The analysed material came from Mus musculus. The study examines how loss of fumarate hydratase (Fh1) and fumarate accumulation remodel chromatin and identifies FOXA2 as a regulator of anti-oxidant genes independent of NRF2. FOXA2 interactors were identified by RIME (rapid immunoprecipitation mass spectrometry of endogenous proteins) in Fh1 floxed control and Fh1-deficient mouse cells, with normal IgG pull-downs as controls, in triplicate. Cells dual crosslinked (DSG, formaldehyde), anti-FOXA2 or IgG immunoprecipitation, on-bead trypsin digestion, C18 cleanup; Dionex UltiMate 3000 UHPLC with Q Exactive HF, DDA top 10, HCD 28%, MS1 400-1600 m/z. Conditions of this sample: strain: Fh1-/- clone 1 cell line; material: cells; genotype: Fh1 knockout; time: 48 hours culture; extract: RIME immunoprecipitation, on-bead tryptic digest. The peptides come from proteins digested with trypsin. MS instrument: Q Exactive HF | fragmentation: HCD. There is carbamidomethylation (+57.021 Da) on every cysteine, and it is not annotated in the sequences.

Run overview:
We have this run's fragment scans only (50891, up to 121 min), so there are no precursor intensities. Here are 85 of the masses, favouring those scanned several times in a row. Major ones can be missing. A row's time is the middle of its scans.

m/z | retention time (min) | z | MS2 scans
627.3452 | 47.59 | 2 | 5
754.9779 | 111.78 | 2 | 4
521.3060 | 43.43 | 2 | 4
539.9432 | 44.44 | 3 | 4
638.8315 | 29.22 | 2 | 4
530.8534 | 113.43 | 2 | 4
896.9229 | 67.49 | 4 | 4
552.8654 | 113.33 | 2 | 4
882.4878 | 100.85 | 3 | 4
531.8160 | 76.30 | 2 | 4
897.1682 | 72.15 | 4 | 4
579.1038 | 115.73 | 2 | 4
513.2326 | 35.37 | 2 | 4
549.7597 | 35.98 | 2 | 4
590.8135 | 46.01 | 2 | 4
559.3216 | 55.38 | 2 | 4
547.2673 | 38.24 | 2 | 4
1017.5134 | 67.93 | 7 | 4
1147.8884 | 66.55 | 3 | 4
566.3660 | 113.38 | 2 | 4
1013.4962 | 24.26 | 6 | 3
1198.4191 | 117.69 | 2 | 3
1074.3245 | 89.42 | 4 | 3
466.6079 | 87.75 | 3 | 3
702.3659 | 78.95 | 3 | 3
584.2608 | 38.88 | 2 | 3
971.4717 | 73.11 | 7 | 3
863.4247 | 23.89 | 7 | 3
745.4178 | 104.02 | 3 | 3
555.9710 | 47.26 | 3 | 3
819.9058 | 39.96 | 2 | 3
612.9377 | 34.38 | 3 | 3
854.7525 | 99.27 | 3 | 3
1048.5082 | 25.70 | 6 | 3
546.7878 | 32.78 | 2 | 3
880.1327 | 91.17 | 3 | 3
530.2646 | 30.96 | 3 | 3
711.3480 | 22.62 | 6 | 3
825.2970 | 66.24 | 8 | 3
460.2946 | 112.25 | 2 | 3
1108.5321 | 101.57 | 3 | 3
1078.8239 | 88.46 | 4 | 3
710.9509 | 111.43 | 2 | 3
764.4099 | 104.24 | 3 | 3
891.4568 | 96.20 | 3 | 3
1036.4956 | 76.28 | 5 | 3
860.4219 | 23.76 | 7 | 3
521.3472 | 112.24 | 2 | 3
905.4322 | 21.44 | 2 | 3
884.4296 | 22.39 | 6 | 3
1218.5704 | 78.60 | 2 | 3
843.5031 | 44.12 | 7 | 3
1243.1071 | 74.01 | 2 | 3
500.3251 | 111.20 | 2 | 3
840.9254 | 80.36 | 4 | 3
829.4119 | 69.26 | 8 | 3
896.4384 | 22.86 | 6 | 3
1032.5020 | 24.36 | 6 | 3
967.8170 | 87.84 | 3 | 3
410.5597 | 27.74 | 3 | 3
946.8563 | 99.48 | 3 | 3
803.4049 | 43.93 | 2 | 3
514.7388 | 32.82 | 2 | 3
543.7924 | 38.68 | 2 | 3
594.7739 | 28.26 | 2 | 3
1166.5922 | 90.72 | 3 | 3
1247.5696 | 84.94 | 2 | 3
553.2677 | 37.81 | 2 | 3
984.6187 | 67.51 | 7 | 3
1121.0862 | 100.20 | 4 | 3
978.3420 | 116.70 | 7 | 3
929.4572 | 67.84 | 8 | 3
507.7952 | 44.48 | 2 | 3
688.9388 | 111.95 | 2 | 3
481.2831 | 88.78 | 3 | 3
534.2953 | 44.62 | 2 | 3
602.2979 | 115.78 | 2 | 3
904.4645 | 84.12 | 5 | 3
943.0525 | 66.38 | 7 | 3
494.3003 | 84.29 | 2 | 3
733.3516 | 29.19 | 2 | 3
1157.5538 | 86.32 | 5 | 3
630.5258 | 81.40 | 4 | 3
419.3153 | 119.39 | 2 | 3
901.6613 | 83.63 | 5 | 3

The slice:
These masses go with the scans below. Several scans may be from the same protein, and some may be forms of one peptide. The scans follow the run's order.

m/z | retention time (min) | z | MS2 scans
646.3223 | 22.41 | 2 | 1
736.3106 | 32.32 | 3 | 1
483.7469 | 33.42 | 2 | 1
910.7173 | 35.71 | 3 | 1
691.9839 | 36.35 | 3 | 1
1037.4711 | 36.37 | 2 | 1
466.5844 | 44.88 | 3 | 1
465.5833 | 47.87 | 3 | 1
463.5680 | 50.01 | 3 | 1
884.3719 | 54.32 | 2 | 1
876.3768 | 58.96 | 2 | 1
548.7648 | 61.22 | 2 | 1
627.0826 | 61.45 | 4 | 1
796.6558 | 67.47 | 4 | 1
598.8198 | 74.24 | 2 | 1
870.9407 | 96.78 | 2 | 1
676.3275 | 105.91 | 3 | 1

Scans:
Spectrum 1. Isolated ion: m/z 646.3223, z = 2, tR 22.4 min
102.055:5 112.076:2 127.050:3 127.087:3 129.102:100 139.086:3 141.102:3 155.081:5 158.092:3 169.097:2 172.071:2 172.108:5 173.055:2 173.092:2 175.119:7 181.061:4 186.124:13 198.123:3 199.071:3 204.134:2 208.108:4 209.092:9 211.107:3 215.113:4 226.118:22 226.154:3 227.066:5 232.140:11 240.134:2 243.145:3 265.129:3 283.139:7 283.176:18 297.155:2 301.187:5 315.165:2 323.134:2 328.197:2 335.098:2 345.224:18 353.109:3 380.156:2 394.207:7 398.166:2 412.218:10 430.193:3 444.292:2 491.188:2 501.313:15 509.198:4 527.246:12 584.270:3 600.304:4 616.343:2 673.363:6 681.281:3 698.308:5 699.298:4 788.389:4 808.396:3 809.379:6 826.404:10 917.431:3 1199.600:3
Fragment assignments: nothing assigned
Putative peptide: no confident match

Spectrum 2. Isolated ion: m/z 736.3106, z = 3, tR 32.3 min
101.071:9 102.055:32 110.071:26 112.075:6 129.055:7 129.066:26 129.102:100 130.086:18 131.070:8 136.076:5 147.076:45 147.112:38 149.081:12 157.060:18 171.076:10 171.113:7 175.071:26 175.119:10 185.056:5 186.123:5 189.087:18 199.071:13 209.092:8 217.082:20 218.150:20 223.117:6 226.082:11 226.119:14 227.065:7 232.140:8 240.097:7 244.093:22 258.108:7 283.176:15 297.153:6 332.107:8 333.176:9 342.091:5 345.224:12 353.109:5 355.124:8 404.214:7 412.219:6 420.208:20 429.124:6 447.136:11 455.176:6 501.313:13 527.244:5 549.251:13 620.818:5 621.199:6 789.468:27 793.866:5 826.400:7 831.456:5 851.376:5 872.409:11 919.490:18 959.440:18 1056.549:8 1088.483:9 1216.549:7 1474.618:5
Fragment assignments: y1 +K (147.112), y3 +GE (333.176), y4 +S (420.208), y5 +E (549.251), y8 +HSV (872.409), y9 +S (959.440), y10 +E (1088.483), y11 +Q (1216.549), y14++ +IEQ (793.866), y15++ +D (851.376), b2 +SS (175.071), b6 (621.199), y1-H2O (129.102), y1-NH3 (130.086), b2-H2O (157.060), b3-H2O (244.093), a2 (147.076), int. SED (332.107), int. SEDD (447.136), imm. Q (101.071), imm. E (102.055), imm. H (110.071)
Putative peptide: SSSEDDIEQQESHSVESGEK
Confidence in the match: high

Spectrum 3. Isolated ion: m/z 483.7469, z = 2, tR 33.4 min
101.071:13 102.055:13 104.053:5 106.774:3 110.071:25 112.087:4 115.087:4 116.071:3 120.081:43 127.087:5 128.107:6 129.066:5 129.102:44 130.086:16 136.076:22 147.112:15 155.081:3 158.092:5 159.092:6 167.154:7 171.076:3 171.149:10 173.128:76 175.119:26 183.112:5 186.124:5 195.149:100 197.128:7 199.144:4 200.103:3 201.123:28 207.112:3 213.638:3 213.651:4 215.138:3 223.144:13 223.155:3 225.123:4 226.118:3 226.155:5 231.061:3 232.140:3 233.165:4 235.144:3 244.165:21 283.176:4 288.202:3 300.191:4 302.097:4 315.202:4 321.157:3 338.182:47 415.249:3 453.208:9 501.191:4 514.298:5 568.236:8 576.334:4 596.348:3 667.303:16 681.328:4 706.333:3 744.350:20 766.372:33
Fragment assignments: y1 +R (175.119), y2 +Y (338.182), y3 +D (453.208), y4 +D (568.236), y5 +V (667.303), y6 +V (766.372), b2 +TV (201.123), b3 +V (300.191), y1-NH3 (158.092), y2-NH3 (321.157), b2-H2O (183.112), a2 (173.128), imm. R-NH3 (112.087), imm. Y (136.076)
Putative peptide: TVVVDDYR
Confidence in the match: high

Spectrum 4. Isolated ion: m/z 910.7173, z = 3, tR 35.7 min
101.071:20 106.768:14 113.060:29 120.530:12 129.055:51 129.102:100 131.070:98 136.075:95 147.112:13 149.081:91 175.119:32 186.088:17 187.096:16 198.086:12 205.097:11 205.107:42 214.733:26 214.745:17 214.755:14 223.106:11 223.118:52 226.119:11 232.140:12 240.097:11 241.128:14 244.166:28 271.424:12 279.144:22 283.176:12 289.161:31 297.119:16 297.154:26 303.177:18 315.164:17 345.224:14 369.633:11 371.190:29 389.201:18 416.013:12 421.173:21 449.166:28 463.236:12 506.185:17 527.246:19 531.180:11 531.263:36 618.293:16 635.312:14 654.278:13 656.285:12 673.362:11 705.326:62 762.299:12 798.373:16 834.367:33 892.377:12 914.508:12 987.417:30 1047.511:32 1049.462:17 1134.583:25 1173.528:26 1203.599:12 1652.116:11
Fragment assignments: y1 +R (175.119), y2 +G (232.140), y3 +G (289.161), y6 +GGQ (531.263), y7 +S (618.293), y8 +S (705.326), y9 +E (834.367), y11 +NT (1049.462), b4 (449.166), b5 +G (506.185), b7 +QQ (762.299), a4 (421.173), imm. Q (101.071), imm. Y (136.075)
Putative peptide: [Gln->pyro-Glu]-QSSYGQQSYNNQGQQNTESSGGQGGR
Confidence in the match: fairly high

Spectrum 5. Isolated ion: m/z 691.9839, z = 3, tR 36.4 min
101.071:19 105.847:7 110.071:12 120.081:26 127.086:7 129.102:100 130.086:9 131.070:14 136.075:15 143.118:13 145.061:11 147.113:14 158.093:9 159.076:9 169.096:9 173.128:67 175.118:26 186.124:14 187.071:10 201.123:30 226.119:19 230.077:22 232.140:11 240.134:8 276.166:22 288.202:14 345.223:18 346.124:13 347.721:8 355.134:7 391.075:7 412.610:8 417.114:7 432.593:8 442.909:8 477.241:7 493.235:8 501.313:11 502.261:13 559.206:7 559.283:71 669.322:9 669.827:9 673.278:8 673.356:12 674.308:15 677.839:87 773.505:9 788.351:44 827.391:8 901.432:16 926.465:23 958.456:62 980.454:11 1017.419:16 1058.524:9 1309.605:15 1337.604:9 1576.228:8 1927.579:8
Fragment assignments: y1 +R (175.118), y2 +T (276.166), y4 +PE (502.261), y5 +G (559.283), y6 +D (674.308), y7 +N (788.351), y8 +L (901.432), y9 +G (958.456), b2 +TV (201.123), b12 (1017.419), y1-NH3 (158.093), b3-H2O (240.134), a2 (173.128), imm. Q (101.071)
Putative peptide: TVGSGSGDQGGNVGLNDGPETR
Confidence in the match: fairly high

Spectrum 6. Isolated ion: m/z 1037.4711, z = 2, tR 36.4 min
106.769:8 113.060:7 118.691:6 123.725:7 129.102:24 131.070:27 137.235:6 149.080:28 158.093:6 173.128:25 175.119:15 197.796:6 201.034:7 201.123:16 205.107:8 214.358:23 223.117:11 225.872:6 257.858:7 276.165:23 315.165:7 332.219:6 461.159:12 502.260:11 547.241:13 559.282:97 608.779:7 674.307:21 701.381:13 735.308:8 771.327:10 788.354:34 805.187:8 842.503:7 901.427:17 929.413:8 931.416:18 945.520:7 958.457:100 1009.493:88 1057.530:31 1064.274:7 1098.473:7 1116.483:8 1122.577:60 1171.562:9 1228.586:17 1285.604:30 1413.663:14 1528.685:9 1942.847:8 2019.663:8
The same neutral mass as scan 5, at another charge and at about the same time. Recurring here: that scan's y1, y2, y4, y5, y6, y7, y8 and y9.
Fragment assignments: y1 +R (175.119), y2 +T (276.165), y4 +PE (502.260), y5 +G (559.282), y6 +D (674.307), y7 +N (788.354), y8 +L (901.427), y9 +G (958.457), y10 +V (1057.530), y11 +N (1171.562), y12 +G (1228.586), y13 +G (1285.604), y14 +Q (1413.663), y15 +D (1528.685), b2 +TV (201.123), b13 (1116.483), y1-NH3 (158.093), b9-H2O (771.327), b13-H2O (1098.473), a2 (173.128)
Putative peptide: TVGSGSGDQGGNVGLNDGPETR
Confidence in the match: high

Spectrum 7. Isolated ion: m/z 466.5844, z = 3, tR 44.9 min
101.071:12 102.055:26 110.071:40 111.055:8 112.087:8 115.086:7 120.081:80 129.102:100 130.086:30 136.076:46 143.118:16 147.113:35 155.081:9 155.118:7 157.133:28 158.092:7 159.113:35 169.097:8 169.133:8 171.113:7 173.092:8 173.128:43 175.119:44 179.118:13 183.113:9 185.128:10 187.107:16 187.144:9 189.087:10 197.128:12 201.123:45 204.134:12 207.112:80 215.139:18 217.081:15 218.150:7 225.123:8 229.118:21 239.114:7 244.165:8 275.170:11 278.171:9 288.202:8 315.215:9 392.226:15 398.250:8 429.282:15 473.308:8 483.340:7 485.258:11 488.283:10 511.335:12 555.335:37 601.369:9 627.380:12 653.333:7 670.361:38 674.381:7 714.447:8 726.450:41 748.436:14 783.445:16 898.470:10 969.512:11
Fragment assignments: y1 +R (175.119), y7 (969.512), y7++ (485.258), b2 +LS (201.123), y1-NH3 (158.092), b2-H2O (183.113), a2 (173.128), imm. Q (101.071), imm. E (102.055), imm. R-NH3 (112.087), imm. F (120.081), imm. Y (136.076)
Putative peptide: LSVEIYDKFQR
Confidence in the match: low

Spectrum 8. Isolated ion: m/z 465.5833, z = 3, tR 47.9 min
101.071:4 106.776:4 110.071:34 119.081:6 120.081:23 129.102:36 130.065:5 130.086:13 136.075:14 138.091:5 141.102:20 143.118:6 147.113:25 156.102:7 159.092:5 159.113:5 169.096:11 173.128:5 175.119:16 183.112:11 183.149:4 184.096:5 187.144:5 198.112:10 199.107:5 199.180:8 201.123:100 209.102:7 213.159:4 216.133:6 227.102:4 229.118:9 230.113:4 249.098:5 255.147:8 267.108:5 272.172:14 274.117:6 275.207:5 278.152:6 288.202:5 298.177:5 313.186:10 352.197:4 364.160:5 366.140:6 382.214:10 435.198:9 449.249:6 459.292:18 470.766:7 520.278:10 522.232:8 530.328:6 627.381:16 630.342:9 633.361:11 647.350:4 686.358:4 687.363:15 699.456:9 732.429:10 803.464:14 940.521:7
Fragment assignments: y1 +K (147.113), y2 +M (278.152), y3 +K[Glutaryl] (520.278), y4 +L (633.361), y5 +V (732.429), y6 +A (803.464), y7 +H (940.521), y7++ (470.766), b2 +DL (229.118), y1-H2O (129.102), y1-NH3 (130.086), a2 (201.123), a3 (298.177), int. PEH (364.160), int. PEHA (435.198), int. PEHAVL (647.350), imm. H (110.071)
Putative peptide: DLPEHAVLK[Glutaryl]MK
Confidence in the match: fairly high

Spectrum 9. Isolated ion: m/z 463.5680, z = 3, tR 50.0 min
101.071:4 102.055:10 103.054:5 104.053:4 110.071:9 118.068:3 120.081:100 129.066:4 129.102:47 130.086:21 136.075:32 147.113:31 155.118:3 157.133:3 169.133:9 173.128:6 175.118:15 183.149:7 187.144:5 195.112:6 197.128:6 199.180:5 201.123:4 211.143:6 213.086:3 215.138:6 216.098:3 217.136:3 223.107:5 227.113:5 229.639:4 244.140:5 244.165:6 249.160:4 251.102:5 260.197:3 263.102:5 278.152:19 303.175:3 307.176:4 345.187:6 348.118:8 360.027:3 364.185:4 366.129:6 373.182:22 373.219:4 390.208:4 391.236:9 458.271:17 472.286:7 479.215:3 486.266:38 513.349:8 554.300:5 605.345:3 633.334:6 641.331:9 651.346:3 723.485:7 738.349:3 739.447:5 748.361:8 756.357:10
Fragment assignments: y1 +K (147.113), y2 +M (278.152), y3 +I (391.236), y4 +Y (554.300), y5 +S (641.331), y6 +D (756.357), b2 +SR (244.140), b3 +E (373.182), b4 +I (486.266), b5 +F (633.334), b6 +D (748.361), y1-H2O (129.102), y1-NH3 (130.086), y6-H2O (738.349), b2-NH3 (227.113), a3 (345.187), a4 (458.271), int. SY-CO (223.107), int. SY (251.102), int. FD (263.102), int. DSY-H2O (348.118), int. SYI (364.185), int. DSY (366.129), int. DSYI (479.215), imm. E (102.055), imm. M (104.053), imm. F (120.081), imm. Y (136.075)
Putative peptide: SREIFDSYIMK
Confidence in the match: high

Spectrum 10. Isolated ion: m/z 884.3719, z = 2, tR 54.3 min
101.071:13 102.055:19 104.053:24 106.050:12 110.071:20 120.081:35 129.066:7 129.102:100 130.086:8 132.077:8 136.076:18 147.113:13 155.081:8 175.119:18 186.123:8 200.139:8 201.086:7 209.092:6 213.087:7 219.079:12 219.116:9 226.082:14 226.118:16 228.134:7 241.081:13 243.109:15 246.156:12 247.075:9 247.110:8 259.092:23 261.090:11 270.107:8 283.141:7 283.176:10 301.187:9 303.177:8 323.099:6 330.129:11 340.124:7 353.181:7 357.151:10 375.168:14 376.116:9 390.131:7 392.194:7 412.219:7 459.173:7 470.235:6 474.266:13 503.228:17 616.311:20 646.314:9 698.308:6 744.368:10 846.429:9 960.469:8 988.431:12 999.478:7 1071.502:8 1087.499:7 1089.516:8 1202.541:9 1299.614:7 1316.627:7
Fragment assignments: y1 +S (106.050), b2 +M[Oxidation]V (247.110), b3 +Q (375.168), b4 +Q (503.228), b5 +L (616.311), b6 +Q (744.368), b8 +ED (988.431), b9 +V (1087.499), b10 +D (1202.541), a2 (219.116), imm. Q (101.071), imm. E (102.055), imm. M (104.053)
Putative peptide: M[Oxidation]VQQLQEDVDMEEAS
Confidence in the match: high

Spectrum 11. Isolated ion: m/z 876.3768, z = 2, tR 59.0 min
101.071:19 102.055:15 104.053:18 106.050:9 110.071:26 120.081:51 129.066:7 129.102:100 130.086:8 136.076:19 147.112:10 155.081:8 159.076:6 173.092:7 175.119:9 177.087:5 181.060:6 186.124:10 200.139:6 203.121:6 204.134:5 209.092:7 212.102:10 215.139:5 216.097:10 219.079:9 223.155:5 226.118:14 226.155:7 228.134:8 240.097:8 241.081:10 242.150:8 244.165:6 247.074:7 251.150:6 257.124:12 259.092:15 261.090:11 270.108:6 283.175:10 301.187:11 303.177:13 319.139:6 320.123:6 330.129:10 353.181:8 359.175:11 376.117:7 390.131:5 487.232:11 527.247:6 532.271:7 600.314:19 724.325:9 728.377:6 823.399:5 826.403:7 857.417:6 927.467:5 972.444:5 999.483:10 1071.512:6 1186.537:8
Relative to scan 10, this peptide measures about 15.99 Da lighter. The peaks in common include scan 10's y1. Shifted by that mass: scan 10's b3 to 359.175, b4 to 487.232, b5 to 600.314, b6 to 728.377, b8 to 972.444.
Fragment assignments: y1 +S (106.050), y2 +A (177.087), b3 +MVQ (359.175), b4 +Q (487.232), b5 +L (600.314), b6 +Q (728.377), b7 +E (857.417), b8 +D (972.444), b9 +V (1071.512), b10 +D (1186.537), y2-H2O (159.076), a2 (203.121), imm. Q (101.071), imm. E (102.055), imm. M (104.053)
Putative peptide: MVQQLQEDVDMEEAS
Confidence in the match: high

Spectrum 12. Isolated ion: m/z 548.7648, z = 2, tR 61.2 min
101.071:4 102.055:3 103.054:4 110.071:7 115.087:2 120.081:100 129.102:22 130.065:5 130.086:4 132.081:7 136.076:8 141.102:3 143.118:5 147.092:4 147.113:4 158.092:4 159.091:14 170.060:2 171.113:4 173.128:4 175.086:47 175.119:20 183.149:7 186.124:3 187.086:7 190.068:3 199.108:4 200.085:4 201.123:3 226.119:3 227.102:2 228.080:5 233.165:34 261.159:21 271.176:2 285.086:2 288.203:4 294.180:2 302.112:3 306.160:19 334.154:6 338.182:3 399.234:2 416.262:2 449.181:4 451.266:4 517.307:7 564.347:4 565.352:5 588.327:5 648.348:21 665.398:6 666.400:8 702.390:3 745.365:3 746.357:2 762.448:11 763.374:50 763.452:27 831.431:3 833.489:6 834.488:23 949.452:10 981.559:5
Fragment assignments: y1 +R (175.119), y2 +L (288.203), y3 +Q (416.262), y4 +T (517.307), y5 +M (648.348), y6 +D (763.374), y7 +W (949.452), b2 +FW (334.154), b3 +D (449.181), y1-NH3 (158.092), y2-NH3 (271.176), y3-NH3 (399.234), y6-H2O (745.365), a2 (306.160), int. WD (302.112), imm. Q (101.071), imm. F (120.081), imm. W (159.091)
Putative peptide: FWDMTQLR
Confidence in the match: high

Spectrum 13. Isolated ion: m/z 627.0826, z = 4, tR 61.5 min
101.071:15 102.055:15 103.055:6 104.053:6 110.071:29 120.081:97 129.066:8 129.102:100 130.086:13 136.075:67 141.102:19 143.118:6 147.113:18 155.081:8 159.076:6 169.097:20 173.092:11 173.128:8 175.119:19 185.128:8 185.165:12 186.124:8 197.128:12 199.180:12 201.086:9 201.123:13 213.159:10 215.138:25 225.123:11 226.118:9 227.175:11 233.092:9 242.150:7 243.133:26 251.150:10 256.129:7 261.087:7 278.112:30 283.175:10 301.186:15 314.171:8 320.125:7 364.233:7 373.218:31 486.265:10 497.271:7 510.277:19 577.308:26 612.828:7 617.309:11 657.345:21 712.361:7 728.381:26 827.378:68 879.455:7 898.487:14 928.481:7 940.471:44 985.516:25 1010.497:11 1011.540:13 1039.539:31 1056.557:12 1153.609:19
Fragment assignments: y1 +R (175.119), y3 +PT (373.218), y4 +H (510.277), y5 +F (657.345), y6 +A (728.381), y8 +GL (898.487), y9 +S (985.516), y10 +A (1056.557), y11 +P (1153.609), y11++ (577.308), y12++ +A (612.828), b4 (486.265), b6 +PE (712.361), b8 +DI (940.471), b9 +V (1039.539), a9 (1011.540), int. AP-CO (141.102), int. AS (159.076), int. AP (169.097), int. EA-CO (173.092), int. LA (185.128), int. IV-CO (185.165), int. EA (201.086), int. IV (213.159), int. LE-CO (215.138), int. LE-H2O (225.123), int. GLA (242.150), int. LE (243.133), int. PAS (256.129), int. LEA (314.171), int. PASGLA (497.271), imm. E (102.055), imm. H (110.071), imm. F (120.081)
Putative peptide: IRDTPEDIVLEAPASGLAFHPTR
Confidence in the match: high

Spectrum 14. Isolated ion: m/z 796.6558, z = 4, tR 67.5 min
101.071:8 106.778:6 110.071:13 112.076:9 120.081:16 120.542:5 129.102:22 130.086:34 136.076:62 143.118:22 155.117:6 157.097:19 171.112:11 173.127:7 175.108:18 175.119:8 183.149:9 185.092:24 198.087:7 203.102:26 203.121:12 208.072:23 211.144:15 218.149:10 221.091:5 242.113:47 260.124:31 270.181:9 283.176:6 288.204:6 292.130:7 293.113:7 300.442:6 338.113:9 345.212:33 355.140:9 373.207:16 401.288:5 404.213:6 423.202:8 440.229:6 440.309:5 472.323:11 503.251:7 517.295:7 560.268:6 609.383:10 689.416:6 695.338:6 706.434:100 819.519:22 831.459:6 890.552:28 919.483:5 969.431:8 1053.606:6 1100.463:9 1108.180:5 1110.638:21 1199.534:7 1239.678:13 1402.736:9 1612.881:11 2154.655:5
Fragment assignments: y1 +R (175.119), y2 +L (288.204), y3 +I (401.288), y4 +A (472.323), y5 +H (609.383), y6 +P (706.434), y7 +L (819.519), y8 +A (890.552), y9 +Y (1053.606), y10 +G (1110.638), y11 +E (1239.678), y12 +Y (1402.736), y14 +PI (1612.881), b2 +TT (203.102), b3 +G (260.124), b4 +I (373.207), y6-NH3 (689.416), y6-NH3++ (345.212), b2-H2O (185.092), b3-H2O (242.113), a2 (175.108), int. GV-CO (129.102), int. GI-CO (143.118), int. GV (157.097), int. GI (171.112), int. PI-CO (183.149), int. PI (211.144), int. GY (221.091), int. GIV (270.181), int. GYA (292.130), int. YE (293.113), int. PIYE (503.251), int. PIYEG (560.268), imm. H (110.071), imm. Y (136.076)
Putative peptide: TTGIVMDSGDGVTHTVPIYEGYALPHAILR
Confidence in the match: high

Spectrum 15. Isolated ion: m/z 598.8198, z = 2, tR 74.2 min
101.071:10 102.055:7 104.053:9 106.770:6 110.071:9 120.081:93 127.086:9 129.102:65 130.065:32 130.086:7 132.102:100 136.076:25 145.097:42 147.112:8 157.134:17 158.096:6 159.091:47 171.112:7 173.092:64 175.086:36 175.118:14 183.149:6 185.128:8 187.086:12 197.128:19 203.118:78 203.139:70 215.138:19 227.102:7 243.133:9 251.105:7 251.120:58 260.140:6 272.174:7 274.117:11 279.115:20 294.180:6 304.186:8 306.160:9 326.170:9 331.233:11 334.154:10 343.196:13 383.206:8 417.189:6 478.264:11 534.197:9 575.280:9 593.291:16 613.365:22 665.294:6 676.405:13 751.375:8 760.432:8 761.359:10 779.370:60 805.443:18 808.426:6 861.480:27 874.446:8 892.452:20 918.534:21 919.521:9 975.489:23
Fragment assignments: y1 +L (132.102), y2 +A (203.139), y3 +T (304.186), b3 +KVD (343.196), b5 +YS (593.291), b6 +W (779.370), b7 +L (892.452), y2-H2O (185.128), b3-NH3 (326.170), b5-H2O (575.280), b6-H2O (761.359), b7-H2O (874.446), b8-H2O (975.489), a6 (751.375), imm. Y (136.076), imm. W (159.091)
Putative peptide: KVDYSWLTAL at M+1
Confidence in the match: fairly high
Likely interfering peptide: FMLETMLALK [z=2] - y1 (147.112), b2 (279.115), y3 (331.233), y6 (676.405), y7 (805.443), y8 (918.534)

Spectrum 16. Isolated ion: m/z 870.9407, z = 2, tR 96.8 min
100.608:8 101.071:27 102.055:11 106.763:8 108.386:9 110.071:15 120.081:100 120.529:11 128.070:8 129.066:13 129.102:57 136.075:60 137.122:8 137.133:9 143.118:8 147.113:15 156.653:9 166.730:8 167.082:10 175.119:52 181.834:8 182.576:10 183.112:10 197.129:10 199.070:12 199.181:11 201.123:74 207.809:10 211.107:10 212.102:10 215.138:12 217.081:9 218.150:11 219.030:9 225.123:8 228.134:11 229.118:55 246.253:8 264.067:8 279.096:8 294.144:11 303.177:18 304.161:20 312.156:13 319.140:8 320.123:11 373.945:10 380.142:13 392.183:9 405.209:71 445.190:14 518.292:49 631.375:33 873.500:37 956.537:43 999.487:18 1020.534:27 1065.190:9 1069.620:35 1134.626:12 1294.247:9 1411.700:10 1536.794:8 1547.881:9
Fragment assignments: y1 +R (175.119), y2 +E (304.161), y3 +T (405.209), y4 +L (518.292), y5 +I (631.375), y6 +K[Glutaryl] (873.500), y7 +M[Oxidation] (1020.534), y10 +DYL (1411.700), b2 +DL (229.118), b4 +TD (445.190), y7-CH4SO (956.537), y8-CH4SO (1069.620), b2-H2O (211.107), b3-H2O (312.156), a2 (201.123), int. LT-H2O (197.129), int. TD-H2O (199.070), int. LT (215.138), int. TD (217.081), int. DY (279.096), int. TDY (380.142), int. DYL (392.183), imm. E (102.055), imm. Y (136.075)
Putative peptide: DLTDYLM[Oxidation]K[Glutaryl]ILTER
Confidence in the match: fairly high

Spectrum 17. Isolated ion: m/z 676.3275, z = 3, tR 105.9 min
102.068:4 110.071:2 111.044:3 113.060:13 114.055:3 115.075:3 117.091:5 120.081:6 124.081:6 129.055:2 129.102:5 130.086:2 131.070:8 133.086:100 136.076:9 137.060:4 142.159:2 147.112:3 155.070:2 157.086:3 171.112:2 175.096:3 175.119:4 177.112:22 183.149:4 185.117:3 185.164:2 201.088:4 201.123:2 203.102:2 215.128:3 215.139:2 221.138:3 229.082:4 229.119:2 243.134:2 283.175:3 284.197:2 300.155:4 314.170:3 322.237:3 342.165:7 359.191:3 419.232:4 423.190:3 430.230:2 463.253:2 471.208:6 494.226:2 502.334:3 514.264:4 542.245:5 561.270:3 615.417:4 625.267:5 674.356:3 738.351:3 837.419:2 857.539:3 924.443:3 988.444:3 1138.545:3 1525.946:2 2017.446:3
Fragment assignments: y1 +K (147.112), y3 +M[Oxidation]E (423.190), y4 +A (494.226), y5 +M (625.267), y6 +L (738.351), y8 +SY (988.444), b1 +[Acetyl]-A (114.055), b2 +D (229.082), b3 +L (342.165), b4 +E (471.208), b5 +A (542.245), y1-H2O (129.102), y1-NH3 (130.086), y3-CH4SO (359.191), y4-CH4SO (430.230), y5-CH4SO (561.270), y6-CH4SO (674.356), y7-CH4SO (837.419), y8-CH4SO (924.443), y10-CH4SO (1138.545), a2 (201.088), a3 (314.170), imm. Y (136.076)
Putative peptide: [Acetyl]-ADLEAVLADVSYLMAM[Oxidation]EK
Confidence in the match: high

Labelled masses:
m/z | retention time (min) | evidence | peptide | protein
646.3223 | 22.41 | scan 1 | unassigned | -
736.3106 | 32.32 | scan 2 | SSSEDDIEQQESHSVESGEK | Nom1
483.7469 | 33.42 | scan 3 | TVVVDDYR | Wdr55
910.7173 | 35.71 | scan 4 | [Gln->pyro-Glu]-QSSYGQQSYNNQGQQNTESSGGQGGR | Taf15
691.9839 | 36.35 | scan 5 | TVGSGSGDQGGNVGLNDGPETR | Nom1
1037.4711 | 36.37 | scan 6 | TVGSGSGDQGGNVGLNDGPETR | Nom1
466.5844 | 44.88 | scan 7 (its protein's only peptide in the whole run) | LSVEIYDKFQR (uncertain) | Kcnk2, if the peptide is right (rests on one peptide)
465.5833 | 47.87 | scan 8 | DLPEHAVLK[Glutaryl]MK | Hnrnpu
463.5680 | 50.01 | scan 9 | SREIFDSYIMK | Grk2
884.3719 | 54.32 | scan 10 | M[Oxidation]VQQLQEDVDMEEAS | Rsl24d1
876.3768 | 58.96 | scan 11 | MVQQLQEDVDMEEAS | Rsl24d1
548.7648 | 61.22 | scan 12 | FWDMTQLR | Wdr55
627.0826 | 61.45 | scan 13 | IRDTPEDIVLEAPASGLAFHPTR | Wdr55
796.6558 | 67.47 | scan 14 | TTGIVMDSGDGVTHTVPIYEGYALPHAILR | Actg1 (or a close relative)
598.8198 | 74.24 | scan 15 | KVDYSWLTAL at M+1 | Wdr75
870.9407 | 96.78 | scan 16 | DLTDYLM[Oxidation]K[Glutaryl]ILTER | Actg1 (or a close relative)
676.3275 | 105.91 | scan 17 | [Acetyl]-ADLEAVLADVSYLMAM[Oxidation]EK | Grk2 (or a close relative)

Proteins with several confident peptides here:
- Scans 2, 5 and 6: 2 peptides of Nucleolar MIF4G domain-containing protein 1 (Nom1, Q3UFM5). These scans cover residues 101-122 and 313-332 of its 854 residues.
- Scans 3, 12 and 13: 3 peptides of WD repeat-containing protein 55 (Wdr55, Q9CX97). These scans cover residues 29-51 and 322-337 of its 388 residues.
- Scans 9 and 17: 2 peptides of Beta-adrenergic receptor kinase 1 (Grk2, Q99MK8). These scans cover residues 2-19 and 105-115 of its 689 residues. 1 of the peptides could also come from a close relative.
- Scans 14 and 16: 2 peptides of Actin, cytoplasmic 2 (Actg1, P63260). These scans cover residues 148-177 and 184-196 of its 375 residues. Each could also come from a close relative.